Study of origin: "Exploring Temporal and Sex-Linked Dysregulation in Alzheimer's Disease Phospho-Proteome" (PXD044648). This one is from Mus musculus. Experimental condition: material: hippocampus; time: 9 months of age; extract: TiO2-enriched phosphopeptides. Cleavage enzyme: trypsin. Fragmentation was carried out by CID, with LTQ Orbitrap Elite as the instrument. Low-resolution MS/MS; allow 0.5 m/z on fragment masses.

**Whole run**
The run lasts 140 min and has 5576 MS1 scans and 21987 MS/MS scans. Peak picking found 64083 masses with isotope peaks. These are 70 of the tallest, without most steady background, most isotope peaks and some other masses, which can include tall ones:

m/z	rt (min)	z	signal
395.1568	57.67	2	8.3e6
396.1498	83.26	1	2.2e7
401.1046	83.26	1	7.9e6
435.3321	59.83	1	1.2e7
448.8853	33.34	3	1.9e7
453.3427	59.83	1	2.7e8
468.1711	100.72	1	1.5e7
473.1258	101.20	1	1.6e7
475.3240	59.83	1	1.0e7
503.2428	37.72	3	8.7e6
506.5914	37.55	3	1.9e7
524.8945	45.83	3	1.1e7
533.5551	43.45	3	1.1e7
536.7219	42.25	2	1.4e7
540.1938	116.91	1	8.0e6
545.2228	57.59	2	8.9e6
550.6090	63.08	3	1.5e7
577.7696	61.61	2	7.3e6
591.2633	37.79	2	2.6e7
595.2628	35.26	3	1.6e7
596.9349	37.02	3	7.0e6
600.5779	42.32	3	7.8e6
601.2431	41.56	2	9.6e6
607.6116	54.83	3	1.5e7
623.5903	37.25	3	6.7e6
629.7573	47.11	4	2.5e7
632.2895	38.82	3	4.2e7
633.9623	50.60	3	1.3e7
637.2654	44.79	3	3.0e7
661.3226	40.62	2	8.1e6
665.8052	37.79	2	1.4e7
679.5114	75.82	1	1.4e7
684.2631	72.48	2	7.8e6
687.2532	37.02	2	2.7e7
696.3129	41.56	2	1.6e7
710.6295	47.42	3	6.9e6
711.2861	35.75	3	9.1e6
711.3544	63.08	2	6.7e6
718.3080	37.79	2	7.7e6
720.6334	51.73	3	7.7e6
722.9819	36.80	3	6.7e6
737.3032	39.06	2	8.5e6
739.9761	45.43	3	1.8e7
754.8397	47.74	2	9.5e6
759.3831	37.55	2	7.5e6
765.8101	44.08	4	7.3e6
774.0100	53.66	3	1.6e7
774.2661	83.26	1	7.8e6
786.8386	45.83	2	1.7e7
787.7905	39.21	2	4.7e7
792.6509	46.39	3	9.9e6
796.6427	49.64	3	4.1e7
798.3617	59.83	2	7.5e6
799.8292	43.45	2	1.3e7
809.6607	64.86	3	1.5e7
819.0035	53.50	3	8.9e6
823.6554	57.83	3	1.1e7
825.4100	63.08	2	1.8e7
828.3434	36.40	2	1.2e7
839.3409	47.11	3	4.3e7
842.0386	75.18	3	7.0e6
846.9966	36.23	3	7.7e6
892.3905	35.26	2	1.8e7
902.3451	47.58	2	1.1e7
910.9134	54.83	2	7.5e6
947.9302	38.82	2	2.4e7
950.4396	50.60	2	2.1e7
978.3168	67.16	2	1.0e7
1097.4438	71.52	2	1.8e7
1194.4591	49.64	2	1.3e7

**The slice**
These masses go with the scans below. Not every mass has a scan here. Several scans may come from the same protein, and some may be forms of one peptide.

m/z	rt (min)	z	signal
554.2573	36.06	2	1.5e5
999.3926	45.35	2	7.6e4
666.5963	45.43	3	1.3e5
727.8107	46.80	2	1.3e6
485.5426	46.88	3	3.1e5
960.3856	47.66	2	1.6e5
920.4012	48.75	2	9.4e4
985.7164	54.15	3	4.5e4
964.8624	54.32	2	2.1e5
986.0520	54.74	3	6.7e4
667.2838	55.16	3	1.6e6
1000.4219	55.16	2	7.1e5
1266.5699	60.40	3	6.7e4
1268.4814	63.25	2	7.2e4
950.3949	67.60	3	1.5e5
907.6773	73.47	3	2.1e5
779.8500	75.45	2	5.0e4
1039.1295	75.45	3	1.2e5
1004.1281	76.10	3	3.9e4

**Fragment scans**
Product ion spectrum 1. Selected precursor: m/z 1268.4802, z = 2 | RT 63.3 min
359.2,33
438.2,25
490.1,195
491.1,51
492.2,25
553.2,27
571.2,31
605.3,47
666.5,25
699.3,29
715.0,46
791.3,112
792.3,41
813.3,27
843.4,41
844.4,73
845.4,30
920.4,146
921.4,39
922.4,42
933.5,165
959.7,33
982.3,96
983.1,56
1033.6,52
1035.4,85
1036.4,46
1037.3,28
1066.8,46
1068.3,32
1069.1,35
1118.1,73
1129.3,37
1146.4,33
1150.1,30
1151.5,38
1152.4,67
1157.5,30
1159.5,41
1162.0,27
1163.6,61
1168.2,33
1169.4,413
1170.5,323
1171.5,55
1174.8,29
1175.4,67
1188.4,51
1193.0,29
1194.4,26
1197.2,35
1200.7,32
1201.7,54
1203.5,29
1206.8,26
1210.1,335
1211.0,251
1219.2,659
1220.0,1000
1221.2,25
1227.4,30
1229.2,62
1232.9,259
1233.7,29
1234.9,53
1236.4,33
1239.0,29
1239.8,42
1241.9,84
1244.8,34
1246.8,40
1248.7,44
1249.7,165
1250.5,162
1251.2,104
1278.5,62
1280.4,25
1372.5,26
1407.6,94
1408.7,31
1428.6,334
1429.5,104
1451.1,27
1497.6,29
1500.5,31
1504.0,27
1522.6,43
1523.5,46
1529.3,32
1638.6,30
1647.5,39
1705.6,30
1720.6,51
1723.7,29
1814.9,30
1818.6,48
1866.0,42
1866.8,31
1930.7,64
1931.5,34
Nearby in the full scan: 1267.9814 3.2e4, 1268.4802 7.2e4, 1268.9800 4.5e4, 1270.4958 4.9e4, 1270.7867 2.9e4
Likeliest peptide: SVDTS[Phospho]VQTDDEDQDEWDMPSR as its M+1 isotope [50%] / SVDTSVQT[Phospho]DDEDQDEWDMPSR as its M+1 isotope [30%] / SVDT[Phospho]SVQTDDEDQDEWDMPSR as its M+1 isotope [10%] / S[Phospho]VDTSVQTDDEDQDEWDMPSR as its M+1 isotope [5%]
Source protein: Protein piccolo (Pclo, Q9QYX7)
What each peak is, assuming the first: y3 359.2, y4 490.1, y5 605.3, y6 791.3, y7 920.4, y8 1035.4, y9 1163.6, y10 1278.5, y11 1407.6, y12 1522.6, b12 1372.5, b13 1500.5, b16 1930.7, y9-NH3 1146.4, y14-H2O 1720.6, b6-H3PO4 571.2, b7-H3PO4 699.3, b11-H3PO4 1159.5, p-H3PO4++ 1219.2, y4 isotope 491.1, y6 isotope 792.3, y7 isotope 921.4, y8 isotope 1036.4, y11 isotope 1408.7, y12 isotope 1523.5

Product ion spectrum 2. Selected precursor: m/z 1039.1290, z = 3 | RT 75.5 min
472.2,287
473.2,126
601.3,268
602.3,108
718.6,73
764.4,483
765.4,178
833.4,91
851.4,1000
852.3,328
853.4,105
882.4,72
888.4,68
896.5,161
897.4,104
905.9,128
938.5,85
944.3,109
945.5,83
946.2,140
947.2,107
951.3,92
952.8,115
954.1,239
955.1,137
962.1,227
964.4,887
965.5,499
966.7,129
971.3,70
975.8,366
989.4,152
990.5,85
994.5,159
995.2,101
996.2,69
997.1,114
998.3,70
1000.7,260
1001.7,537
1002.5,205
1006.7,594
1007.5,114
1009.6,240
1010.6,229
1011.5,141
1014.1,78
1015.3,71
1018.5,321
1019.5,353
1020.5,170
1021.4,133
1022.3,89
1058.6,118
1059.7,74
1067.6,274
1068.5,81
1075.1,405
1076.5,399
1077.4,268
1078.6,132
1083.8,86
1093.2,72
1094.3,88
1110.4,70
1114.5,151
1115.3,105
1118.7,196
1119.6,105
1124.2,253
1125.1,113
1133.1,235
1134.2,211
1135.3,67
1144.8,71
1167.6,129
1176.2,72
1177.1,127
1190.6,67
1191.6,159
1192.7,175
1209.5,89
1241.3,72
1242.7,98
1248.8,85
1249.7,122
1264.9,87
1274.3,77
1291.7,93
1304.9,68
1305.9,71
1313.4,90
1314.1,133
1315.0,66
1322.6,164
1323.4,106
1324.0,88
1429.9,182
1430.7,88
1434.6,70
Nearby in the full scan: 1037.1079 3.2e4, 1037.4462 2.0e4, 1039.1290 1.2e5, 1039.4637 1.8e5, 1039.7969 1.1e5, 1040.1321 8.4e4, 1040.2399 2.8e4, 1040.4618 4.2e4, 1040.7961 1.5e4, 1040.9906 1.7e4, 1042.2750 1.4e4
Likeliest peptide: EQSEQETS[Phospho]DPERGQEDLILSYEPVTR [55%] / EQS[Phospho]EQETSDPERGQEDLILSYEPVTR [25%] / EQSEQET[Phospho]SDPERGQEDLILSYEPVTR [20%]
Source protein: Discs large MAGUK scaffold protein 2 (Dlg2, E9Q2L2)
What each peak is, assuming the first: y4 472.2, y5 601.3, y6 764.4, y7 851.4, y8 964.4, y10 1190.6, y12 1434.6, y15++ 888.4, y16++ 952.8, y17++ 1001.7, b15++ 905.9, b17++ 1019.5, b18++ 1076.5, b19++ 1133.1, b22++ 1322.6, b11-NH3 1323.4, p-H3PO4+++ 1006.7, y6 isotope 765.4, y7 isotope 852.3, y8 isotope 965.5

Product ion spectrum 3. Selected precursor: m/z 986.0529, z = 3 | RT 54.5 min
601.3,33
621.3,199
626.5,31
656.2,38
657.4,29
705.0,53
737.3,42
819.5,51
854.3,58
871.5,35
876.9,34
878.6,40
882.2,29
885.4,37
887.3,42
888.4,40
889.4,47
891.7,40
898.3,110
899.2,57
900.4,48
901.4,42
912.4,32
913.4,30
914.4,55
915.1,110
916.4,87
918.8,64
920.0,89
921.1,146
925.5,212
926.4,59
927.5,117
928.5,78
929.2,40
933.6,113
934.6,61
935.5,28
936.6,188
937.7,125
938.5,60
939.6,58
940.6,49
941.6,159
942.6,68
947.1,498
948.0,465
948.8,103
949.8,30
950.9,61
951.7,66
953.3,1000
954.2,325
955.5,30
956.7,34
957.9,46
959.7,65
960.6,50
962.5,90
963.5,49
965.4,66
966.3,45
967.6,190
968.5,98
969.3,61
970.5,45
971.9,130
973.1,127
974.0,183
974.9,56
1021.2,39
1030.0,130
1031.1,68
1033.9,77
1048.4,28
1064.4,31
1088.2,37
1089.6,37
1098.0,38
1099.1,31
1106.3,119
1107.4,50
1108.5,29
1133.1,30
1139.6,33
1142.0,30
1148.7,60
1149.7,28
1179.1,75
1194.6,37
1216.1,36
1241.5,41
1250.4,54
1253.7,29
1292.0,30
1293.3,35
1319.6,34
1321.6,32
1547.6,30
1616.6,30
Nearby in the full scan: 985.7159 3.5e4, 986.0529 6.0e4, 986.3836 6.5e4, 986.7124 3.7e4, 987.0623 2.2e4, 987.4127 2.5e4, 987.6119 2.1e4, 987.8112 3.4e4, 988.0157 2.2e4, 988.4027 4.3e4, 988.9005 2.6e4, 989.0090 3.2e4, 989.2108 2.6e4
Likeliest peptide: GGSLGC[Carbamidomethyl]QTETDPDTQS[Phospho]PPYM[Oxidation]GATS[Phospho]PPK as its M+1 isotope [65%] / GGSLGC[Carbamidomethyl]QTETDPDTQS[Phospho]PPYM[Oxidation]GAT[Phospho]SPPK as its M+1 isotope [5%]
Source protein: Protein piccolo (Pclo, Q9QYX7), if the peptide is right
What each peak is, assuming the first: y7 737.3, y11 1241.5, y11++ 621.3, y16++ 925.5, b11 1106.3, b15 1547.6, y16-H2O++ 916.4, y17-H2O++ 974.0, b16-H3PO4 1616.6, p-H3PO4+++ 953.3, b11 isotope 1107.4

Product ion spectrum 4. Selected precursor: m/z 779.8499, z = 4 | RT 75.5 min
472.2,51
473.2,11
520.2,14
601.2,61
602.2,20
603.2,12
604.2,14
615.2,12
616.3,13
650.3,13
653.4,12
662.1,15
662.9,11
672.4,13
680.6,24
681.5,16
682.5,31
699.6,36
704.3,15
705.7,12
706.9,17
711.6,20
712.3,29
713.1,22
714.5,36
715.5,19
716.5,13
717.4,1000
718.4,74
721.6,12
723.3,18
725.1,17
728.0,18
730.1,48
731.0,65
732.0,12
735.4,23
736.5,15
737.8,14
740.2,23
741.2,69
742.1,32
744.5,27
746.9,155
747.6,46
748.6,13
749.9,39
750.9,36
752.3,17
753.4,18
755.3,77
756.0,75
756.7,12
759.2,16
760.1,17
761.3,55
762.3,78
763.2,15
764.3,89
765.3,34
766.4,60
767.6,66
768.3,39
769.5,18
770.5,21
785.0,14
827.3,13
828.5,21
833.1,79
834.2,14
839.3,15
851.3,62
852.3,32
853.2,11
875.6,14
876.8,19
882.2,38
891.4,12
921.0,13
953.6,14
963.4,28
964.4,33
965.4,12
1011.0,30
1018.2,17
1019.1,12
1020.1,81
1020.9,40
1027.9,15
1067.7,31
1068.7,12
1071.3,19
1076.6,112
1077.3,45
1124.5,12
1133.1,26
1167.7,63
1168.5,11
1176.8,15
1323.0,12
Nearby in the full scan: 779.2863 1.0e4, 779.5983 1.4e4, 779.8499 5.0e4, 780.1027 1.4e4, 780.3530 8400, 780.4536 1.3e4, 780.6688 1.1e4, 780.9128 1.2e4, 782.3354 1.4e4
Likeliest peptide: EQSEQETS[Phospho]DPERGQEDLILSYEPVTR as its M+1 isotope [60%] / EQSEQET[Phospho]SDPERGQEDLILSYEPVTR as its M+1 isotope [25%] / EQS[Phospho]EQETSDPERGQEDLILSYEPVTR as its M+1 isotope [10%]
Source protein: Discs large MAGUK scaffold protein 2 (Dlg2, E9Q2L2)
What each peak is, assuming the first: y4 472.2, y5 601.2, y6 764.3, y7 851.3, y8 964.4, b17++ 1020.1, b18++ 1076.6, b12-H3PO4++ 699.6, y4 isotope 473.2, y6 isotope 765.3, y7 isotope 852.3, y8 isotope 965.4

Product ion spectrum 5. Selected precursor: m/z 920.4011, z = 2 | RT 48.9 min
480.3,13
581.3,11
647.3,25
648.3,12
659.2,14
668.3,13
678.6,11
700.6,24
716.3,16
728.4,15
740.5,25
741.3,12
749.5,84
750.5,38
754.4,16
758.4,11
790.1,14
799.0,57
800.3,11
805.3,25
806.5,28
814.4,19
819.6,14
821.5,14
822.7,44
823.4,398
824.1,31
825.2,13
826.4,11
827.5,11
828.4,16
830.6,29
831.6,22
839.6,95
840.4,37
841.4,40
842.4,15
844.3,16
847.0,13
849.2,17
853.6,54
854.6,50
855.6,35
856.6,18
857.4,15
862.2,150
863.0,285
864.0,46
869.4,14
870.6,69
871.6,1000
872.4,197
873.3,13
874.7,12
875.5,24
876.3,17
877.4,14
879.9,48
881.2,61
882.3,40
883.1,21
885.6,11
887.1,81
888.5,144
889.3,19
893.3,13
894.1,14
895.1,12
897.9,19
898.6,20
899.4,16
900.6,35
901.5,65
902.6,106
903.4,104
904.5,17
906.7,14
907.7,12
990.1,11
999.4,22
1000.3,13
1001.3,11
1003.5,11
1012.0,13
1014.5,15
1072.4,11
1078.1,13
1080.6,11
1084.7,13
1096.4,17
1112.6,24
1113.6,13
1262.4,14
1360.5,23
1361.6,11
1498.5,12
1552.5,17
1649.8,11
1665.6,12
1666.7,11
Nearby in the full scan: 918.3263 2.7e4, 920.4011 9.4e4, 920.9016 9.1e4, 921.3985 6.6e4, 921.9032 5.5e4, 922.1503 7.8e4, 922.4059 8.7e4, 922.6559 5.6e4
Likeliest peptide: NEVHTM[Oxidation]LGQS[Phospho]TEEIR [60%] / NEVHTM[Oxidation]LGQST[Phospho]EEIR [35%]
Source protein: Apolipoprotein E (Apoe, P08226)
What each peak is, assuming the first: y5 647.3, y8 999.4, y9 1112.6, y11 1360.5, y12++ 749.5, y13++ 799.0, b7 841.4, y8-H3PO4 901.5, y9-H3PO4 1014.5, b7-H2O 823.4, b8-NH3 881.2, p-H3PO4++ 871.6, y5 isotope 648.3, b7 isotope 842.4, b8-NH3 isotope 882.3, y8 isotope 1000.3, y9 isotope 1113.6, y11 isotope 1361.6

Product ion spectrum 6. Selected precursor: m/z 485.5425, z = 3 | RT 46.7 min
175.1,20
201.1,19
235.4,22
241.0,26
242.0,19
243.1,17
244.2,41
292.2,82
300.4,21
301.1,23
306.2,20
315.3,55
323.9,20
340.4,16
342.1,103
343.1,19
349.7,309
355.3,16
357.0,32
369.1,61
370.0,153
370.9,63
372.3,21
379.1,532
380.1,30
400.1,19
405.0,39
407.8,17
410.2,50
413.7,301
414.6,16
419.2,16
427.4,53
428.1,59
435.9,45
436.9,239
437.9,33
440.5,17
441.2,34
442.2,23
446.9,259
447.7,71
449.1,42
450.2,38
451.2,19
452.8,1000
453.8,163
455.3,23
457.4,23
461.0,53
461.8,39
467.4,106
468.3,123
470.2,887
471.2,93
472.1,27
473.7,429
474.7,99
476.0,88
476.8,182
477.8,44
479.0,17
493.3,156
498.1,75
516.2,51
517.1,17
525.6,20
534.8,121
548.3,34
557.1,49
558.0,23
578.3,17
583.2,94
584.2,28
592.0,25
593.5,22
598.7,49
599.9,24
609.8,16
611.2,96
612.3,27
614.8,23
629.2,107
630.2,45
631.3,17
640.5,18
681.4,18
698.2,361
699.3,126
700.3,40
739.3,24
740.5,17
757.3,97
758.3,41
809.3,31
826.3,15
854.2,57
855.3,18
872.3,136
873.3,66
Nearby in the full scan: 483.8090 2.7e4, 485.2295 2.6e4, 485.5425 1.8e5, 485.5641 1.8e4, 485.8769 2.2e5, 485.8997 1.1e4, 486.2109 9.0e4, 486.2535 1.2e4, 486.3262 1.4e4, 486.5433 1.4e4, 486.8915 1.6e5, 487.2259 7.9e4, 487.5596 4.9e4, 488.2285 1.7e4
Likeliest peptide: EEQELQDIQS[Phospho]R [99%]
Source protein: Neuronal membrane glycoprotein M6-b (Gpm6b, P35803)
What each peak is: y2 342.1, y4 583.2, y4++ 292.2, y5 698.2, y5++ 349.7, y6++ 413.7, y8++ 534.8, y9++ 598.7, b4 516.2, b5 629.2, b6 757.3, b6++ 379.1, b7 872.3, b7++ 436.9, b8++ 493.3, b2-H2O 241.0, b3-H2O 369.1, b4-H2O 498.1, b5-H2O 611.2, b7-H2O 854.2, b3-NH3 or b6-H2O++ 370.0, y3 or y7++ 470.2, p-H3PO4+++ 452.8, b4 isotope 517.1, y4 isotope 584.2, b5-H2O isotope 612.3, b5 isotope 630.2, y5 isotope 699.3, b6 isotope 758.3, b7-H2O isotope 855.3, b7 isotope 873.3

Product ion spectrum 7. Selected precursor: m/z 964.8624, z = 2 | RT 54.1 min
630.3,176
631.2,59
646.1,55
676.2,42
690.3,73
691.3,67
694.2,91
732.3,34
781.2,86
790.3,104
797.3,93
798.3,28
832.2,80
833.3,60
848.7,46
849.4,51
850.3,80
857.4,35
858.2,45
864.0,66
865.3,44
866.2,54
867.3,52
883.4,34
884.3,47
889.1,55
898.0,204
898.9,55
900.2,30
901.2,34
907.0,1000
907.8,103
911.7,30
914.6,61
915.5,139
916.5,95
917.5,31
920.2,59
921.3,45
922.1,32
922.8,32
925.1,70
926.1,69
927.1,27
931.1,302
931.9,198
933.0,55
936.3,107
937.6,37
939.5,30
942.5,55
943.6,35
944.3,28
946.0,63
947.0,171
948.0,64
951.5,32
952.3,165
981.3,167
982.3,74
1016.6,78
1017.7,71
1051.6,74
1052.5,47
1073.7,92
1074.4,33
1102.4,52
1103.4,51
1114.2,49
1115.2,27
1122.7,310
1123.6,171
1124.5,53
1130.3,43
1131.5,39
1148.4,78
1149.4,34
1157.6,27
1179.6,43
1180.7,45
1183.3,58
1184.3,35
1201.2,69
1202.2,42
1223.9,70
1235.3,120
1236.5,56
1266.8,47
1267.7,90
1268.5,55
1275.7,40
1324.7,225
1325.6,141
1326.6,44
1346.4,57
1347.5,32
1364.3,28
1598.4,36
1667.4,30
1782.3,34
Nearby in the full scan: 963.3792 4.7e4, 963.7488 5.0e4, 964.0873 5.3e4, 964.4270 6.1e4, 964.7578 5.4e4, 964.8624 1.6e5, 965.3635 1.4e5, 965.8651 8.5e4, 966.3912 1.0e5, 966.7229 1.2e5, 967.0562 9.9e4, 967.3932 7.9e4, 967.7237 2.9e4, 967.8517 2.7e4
Likeliest peptide: DSFSQESS[Phospho]PSS[Phospho]PSDLAK [90%]
Source protein: Protein piccolo (Pclo, Q9QYX7)
What each peak is: y6 630.3, y7 797.3, y8 884.3, y9 981.3, y10 1148.4, y11 1235.3, y12 1364.3, y14++ 790.3, y16++ 907.0, b6 694.2, b7 781.2, b14 1598.4, y8-H2O 866.2, y9-H3PO4 883.4, y10-H2O 1130.3, y12-H2O 1346.4, b6-H2O 676.2, b8-H3PO4 850.3, b8-NH3 931.1, a8 920.2, y6 isotope 631.2, y7 isotope 798.3, y9 isotope 982.3, y10 isotope 1149.4, y11 isotope 1236.5, y12-H2O isotope 1347.5

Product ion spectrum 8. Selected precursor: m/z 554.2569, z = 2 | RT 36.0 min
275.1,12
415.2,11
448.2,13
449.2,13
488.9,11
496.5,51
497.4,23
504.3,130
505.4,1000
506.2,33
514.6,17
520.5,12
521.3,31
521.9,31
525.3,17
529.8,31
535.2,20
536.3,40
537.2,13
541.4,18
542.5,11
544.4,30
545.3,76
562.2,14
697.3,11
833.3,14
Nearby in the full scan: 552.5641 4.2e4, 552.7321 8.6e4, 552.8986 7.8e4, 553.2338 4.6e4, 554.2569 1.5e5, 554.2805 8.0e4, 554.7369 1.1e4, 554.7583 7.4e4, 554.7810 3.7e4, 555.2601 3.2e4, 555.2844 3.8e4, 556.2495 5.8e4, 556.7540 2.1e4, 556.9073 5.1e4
Likeliest peptide: T[Phospho]PPAVATDQK [90%]
Source protein: Protein piccolo (Pclo, Q9QYX7)
What each peak is: b5-H3PO4 448.2, p-H3PO4++ 505.4

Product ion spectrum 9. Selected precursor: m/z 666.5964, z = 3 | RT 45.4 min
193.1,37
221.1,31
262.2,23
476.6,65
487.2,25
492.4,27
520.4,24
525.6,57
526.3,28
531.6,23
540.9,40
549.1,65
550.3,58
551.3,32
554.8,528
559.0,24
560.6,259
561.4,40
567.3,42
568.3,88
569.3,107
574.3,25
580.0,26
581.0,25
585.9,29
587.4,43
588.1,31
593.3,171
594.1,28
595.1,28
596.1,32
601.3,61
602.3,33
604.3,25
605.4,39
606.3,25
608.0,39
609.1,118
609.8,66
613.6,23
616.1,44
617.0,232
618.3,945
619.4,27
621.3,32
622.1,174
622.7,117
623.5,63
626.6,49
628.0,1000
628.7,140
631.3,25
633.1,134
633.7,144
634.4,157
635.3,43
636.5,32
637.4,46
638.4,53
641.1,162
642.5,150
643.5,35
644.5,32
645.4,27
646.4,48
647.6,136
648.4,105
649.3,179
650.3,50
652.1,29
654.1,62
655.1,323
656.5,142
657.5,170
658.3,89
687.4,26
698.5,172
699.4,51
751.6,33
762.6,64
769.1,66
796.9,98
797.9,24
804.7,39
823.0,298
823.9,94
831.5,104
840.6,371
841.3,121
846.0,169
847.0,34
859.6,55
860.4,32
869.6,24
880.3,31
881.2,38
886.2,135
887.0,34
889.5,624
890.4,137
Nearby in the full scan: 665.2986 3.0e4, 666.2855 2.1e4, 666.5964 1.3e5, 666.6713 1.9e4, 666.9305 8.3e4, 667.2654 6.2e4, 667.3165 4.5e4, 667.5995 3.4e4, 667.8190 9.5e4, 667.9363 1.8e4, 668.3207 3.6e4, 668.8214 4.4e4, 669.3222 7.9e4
Likeliest peptide: GYSS[Phospho]QDAEEQDREFEK [90%] / GYS[Phospho]SQDAEEQDREFEK [5%]
Source protein: 182 kDa tankyrase-1-binding protein (Tnks1bp1, P58871)
What each peak is, assuming the first: y10++ 641.1, y11++ 698.5, y13++ 846.0, y14++ 889.5, b2 221.1, y13-H3PO4++ 796.9, y14-H3PO4++ 840.6, p-H3PO4+++ 634.4

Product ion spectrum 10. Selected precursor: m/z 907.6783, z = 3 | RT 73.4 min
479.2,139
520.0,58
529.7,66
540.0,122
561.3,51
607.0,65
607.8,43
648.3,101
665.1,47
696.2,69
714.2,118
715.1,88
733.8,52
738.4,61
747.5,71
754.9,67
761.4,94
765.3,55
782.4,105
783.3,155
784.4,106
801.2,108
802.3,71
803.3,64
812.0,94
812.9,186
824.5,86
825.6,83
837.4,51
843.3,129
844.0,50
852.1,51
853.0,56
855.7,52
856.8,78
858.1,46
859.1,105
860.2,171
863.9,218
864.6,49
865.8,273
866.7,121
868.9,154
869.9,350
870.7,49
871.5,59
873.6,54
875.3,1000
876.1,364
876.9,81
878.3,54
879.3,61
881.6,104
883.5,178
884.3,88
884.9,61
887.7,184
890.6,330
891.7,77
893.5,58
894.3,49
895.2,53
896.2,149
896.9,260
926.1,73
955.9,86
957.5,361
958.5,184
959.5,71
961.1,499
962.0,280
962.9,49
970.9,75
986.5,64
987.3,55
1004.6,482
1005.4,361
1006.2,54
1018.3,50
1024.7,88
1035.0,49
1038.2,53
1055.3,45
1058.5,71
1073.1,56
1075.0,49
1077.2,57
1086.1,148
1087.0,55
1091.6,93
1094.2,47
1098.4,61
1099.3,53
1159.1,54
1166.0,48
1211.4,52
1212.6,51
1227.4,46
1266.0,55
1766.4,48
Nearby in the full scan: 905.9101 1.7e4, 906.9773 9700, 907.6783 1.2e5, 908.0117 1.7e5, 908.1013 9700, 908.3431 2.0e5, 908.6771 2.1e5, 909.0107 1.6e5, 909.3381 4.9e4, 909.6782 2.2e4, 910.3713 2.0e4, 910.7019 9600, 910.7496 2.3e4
Likeliest peptide: SSC[Carbamidomethyl]SEYSPSIES[Phospho]DPEGFEIS[Phospho]PEK [90%]
Source protein: Protein piccolo (Pclo, Q9QYX7)
What each peak is: y4 540.0, y6 782.4, y8 986.5, y16++ 961.1, y17++ 1004.6, y18++ 1086.1, b6 714.2, b7 801.2, b11 1227.4, b16++ 896.9, b18++ 1035.0, b19++ 1091.6, y6-NH3 765.3, b6-H2O 696.2, b7-H2O 783.3, b14-H3PO4++ 754.9, p-H3PO4+++ 875.3, b7 isotope 802.3

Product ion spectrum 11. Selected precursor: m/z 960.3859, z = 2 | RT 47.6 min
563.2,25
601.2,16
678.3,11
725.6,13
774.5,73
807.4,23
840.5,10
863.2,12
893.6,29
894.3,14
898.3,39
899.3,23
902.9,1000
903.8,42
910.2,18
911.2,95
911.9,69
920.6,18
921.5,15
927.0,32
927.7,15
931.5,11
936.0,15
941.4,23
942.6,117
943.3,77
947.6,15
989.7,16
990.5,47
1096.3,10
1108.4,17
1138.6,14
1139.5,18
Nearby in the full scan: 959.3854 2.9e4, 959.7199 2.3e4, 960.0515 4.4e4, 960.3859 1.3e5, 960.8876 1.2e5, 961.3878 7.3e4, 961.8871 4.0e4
Likeliest peptide: QEDSQGS[Phospho]GEDEDFIRK [60%] / QEDS[Phospho]QGSGEDEDFIRK [30%]
Source protein: Protein piccolo (Pclo, Q9QYX7)
What each peak is, assuming the first: y4 563.2, y6 807.4, y13++ 774.5, p-H3PO4++ 911.2

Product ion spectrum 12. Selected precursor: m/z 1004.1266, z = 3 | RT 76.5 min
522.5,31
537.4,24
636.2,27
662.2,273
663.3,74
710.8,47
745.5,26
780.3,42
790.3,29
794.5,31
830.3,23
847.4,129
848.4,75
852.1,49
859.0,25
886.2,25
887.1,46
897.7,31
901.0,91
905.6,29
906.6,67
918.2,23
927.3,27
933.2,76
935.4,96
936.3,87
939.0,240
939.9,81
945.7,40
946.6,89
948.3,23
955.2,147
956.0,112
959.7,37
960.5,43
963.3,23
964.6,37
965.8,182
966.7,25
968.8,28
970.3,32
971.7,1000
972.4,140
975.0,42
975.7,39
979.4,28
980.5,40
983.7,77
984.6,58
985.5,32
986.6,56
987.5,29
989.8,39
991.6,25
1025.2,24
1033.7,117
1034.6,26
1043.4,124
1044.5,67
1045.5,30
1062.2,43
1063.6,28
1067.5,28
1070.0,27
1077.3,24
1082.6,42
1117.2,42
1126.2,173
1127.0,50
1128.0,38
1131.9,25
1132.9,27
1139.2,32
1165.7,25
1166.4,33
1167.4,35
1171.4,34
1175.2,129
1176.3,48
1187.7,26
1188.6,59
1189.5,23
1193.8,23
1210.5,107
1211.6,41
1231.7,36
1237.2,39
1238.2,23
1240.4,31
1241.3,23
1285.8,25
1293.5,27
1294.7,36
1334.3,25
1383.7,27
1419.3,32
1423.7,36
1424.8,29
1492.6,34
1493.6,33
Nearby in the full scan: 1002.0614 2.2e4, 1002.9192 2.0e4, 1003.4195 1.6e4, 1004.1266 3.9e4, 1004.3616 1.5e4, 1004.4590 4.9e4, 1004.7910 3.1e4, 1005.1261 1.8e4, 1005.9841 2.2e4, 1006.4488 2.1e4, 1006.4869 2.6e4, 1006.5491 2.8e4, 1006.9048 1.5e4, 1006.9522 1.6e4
Likeliest peptide: GRIPIVAQNSEEES[Phospho]PLS[Phospho]PVGQPMGMAR [99%]
Source protein: Protein piccolo (Pclo, Q9QYX7)
What each peak is: y6 662.2, y7 790.3, y8 847.4, y9 946.6, y10 1043.4, y11 1210.5, b5 537.4, b11 1165.7, b12 1294.7, b13 1423.7, b16++ 901.0, b21++ 1175.2, y17-H3PO4++ 939.0, b16-H3PO4++ 852.1, b17-H3PO4++ 935.4, b19-H3PO4++ 1033.7, b20-H3PO4++ 1062.2, b21-H3PO4++ 1126.2, p-H3PO4+++ 971.7, y6 isotope 663.3, y8 isotope 848.4, y10 isotope 1044.5, y11 isotope 1211.6, b13 isotope 1424.8

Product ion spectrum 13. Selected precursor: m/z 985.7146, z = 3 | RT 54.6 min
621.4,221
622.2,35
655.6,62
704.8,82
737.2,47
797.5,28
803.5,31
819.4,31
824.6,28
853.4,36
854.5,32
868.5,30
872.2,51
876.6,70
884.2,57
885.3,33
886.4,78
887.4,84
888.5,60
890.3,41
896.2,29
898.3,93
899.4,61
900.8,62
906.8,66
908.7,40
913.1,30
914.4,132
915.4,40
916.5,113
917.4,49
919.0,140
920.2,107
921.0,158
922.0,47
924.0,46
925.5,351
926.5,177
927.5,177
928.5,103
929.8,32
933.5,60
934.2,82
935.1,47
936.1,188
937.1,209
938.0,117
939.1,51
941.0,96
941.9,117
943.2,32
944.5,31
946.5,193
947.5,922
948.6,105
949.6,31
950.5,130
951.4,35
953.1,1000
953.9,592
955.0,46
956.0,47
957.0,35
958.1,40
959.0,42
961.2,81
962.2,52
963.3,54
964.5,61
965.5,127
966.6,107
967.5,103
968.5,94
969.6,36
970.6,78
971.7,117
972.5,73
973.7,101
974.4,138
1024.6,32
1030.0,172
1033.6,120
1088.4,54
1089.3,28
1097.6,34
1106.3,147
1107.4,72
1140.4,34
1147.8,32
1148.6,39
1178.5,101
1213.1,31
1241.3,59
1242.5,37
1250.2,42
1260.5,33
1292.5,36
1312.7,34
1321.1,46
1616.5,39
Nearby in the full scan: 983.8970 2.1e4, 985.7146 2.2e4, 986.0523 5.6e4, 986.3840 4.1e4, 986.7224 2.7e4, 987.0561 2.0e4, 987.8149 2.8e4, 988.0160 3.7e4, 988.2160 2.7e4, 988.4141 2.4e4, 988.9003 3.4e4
Likeliest peptide: GGSLGC[Carbamidomethyl]QTETDPDTQS[Phospho]PPYM[Oxidation]GATS[Phospho]PPK [85%] / GGSLGC[Carbamidomethyl]QTETDPDTQS[Phospho]PPYM[Oxidation]GAT[Phospho]SPPK [10%]
Source protein: Protein piccolo (Pclo, Q9QYX7)
What each peak is, assuming the first: y8 884.2, y11++ 621.4, y12++ 704.8, y14++ 819.4, y16++ 925.5, y18++ 1033.6, y20++ 1148.6, y22++ 1292.5, y23++ 1321.1, b9 890.3, b11 1106.3, y16-H2O++ 916.5, y17-H3PO4++ 934.2, b11-H2O 1088.4, p-H3PO4+++ 953.1, y8 isotope 885.3, b11-H2O isotope 1089.3, b11 isotope 1107.4

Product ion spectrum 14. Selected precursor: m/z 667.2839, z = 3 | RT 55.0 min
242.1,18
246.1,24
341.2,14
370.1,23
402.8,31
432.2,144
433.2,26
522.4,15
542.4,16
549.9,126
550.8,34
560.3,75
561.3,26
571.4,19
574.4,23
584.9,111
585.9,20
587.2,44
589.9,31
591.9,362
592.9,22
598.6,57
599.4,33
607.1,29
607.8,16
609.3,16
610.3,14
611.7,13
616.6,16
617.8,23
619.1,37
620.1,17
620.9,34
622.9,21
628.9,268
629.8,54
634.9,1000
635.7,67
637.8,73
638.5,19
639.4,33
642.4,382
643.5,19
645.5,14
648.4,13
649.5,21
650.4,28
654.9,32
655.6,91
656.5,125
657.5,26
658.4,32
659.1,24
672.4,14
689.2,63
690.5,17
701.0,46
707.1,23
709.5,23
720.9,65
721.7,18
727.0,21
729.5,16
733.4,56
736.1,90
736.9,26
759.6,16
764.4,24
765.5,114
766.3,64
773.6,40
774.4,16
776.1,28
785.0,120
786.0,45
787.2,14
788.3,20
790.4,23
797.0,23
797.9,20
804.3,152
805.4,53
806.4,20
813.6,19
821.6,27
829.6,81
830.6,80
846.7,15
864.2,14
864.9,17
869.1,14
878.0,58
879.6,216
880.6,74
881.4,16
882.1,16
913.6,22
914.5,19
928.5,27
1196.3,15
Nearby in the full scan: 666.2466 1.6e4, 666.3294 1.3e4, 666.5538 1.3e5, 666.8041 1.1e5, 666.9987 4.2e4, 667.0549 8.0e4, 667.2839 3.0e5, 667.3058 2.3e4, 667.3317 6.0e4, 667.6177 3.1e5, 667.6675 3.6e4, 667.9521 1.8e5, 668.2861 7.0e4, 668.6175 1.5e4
Likeliest peptide: GSYLTHEAS[Phospho]GLDEQGEAR [98%]
Source protein: Cell adhesion molecule 4 (Cadm4, Q8R464)
What each peak is: y2 246.1, y4 432.2, y5 560.3, y6 689.2, y7 804.3, y14++ 790.4, b12++ 656.5, b13++ 720.9, b14++ 785.0, b16++ 878.0, b17++ 913.6, y16-H3PO4++ 879.6, b11-H3PO4++ 549.9, b14-H3PO4++ 736.1, b15-H3PO4++ 764.4, p-H3PO4+++ 634.9, y4 isotope 433.2, y5 isotope 561.3, y7 isotope 805.4

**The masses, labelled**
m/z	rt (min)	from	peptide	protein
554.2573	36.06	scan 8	T[Phospho]PPAVATDQK	Pclo
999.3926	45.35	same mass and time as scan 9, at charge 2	GYSS[Phospho]QDAEEQDREFEK (site uncertain)	Tnks1bp1
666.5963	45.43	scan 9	GYSS[Phospho]QDAEEQDREFEK (site uncertain)	Tnks1bp1
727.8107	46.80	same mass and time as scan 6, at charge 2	EEQELQDIQS[Phospho]R	Gpm6b
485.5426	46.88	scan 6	EEQELQDIQS[Phospho]R	Gpm6b
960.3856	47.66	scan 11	QEDSQGS[Phospho]GEDEDFIRK (site uncertain)	Pclo
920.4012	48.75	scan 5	NEVHTM[Oxidation]LGQS[Phospho]TEEIR (site uncertain)	Apoe
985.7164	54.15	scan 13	GGSLGC[Carbamidomethyl]QTETDPDTQS[Phospho]PPYM[Oxidation]GATS[Phospho]PPK (site uncertain)	Pclo
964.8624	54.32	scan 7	DSFSQESS[Phospho]PSS[Phospho]PSDLAK	Pclo
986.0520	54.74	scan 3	GGSLGC[Carbamidomethyl]QTETDPDTQS[Phospho]PPYM[Oxidation]GATS[Phospho]PPK as its M+1 isotope (uncertain)	Pclo, if the peptide is right
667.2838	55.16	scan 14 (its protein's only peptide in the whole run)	GSYLTHEAS[Phospho]GLDEQGEAR	Cadm4 (rests on one peptide)
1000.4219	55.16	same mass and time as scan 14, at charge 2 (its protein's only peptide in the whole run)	GSYLTHEAS[Phospho]GLDEQGEAR	Cadm4 (rests on one peptide)
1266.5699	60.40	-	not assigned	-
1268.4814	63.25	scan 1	SVDTS[Phospho]VQTDDEDQDEWDMPSR as its M+1 isotope (site uncertain)	Pclo
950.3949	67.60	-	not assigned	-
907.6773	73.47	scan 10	SSC[Carbamidomethyl]SEYSPSIES[Phospho]DPEGFEIS[Phospho]PEK	Pclo
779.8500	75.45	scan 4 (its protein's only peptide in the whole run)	EQSEQETS[Phospho]DPERGQEDLILSYEPVTR as its M+1 isotope (site uncertain)	Dlg2 (rests on one peptide)
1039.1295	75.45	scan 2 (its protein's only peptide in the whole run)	EQSEQETS[Phospho]DPERGQEDLILSYEPVTR (site uncertain)	Dlg2 (rests on one peptide)
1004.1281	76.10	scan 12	GRIPIVAQNSEEES[Phospho]PLS[Phospho]PVGQPMGMAR	Pclo

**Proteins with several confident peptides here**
- Scans 1, 7, 8, 10, 11, 12 and 13: 7 peptides of Protein piccolo (Pclo, Q9QYX7). These scans cover residues 1120-1129, 1331-1347, 1478-1493, 1789-1811, 3396-3416, 3491-3517 and 4277-4303 of its 5068 residues. Scan 3 may belong here too.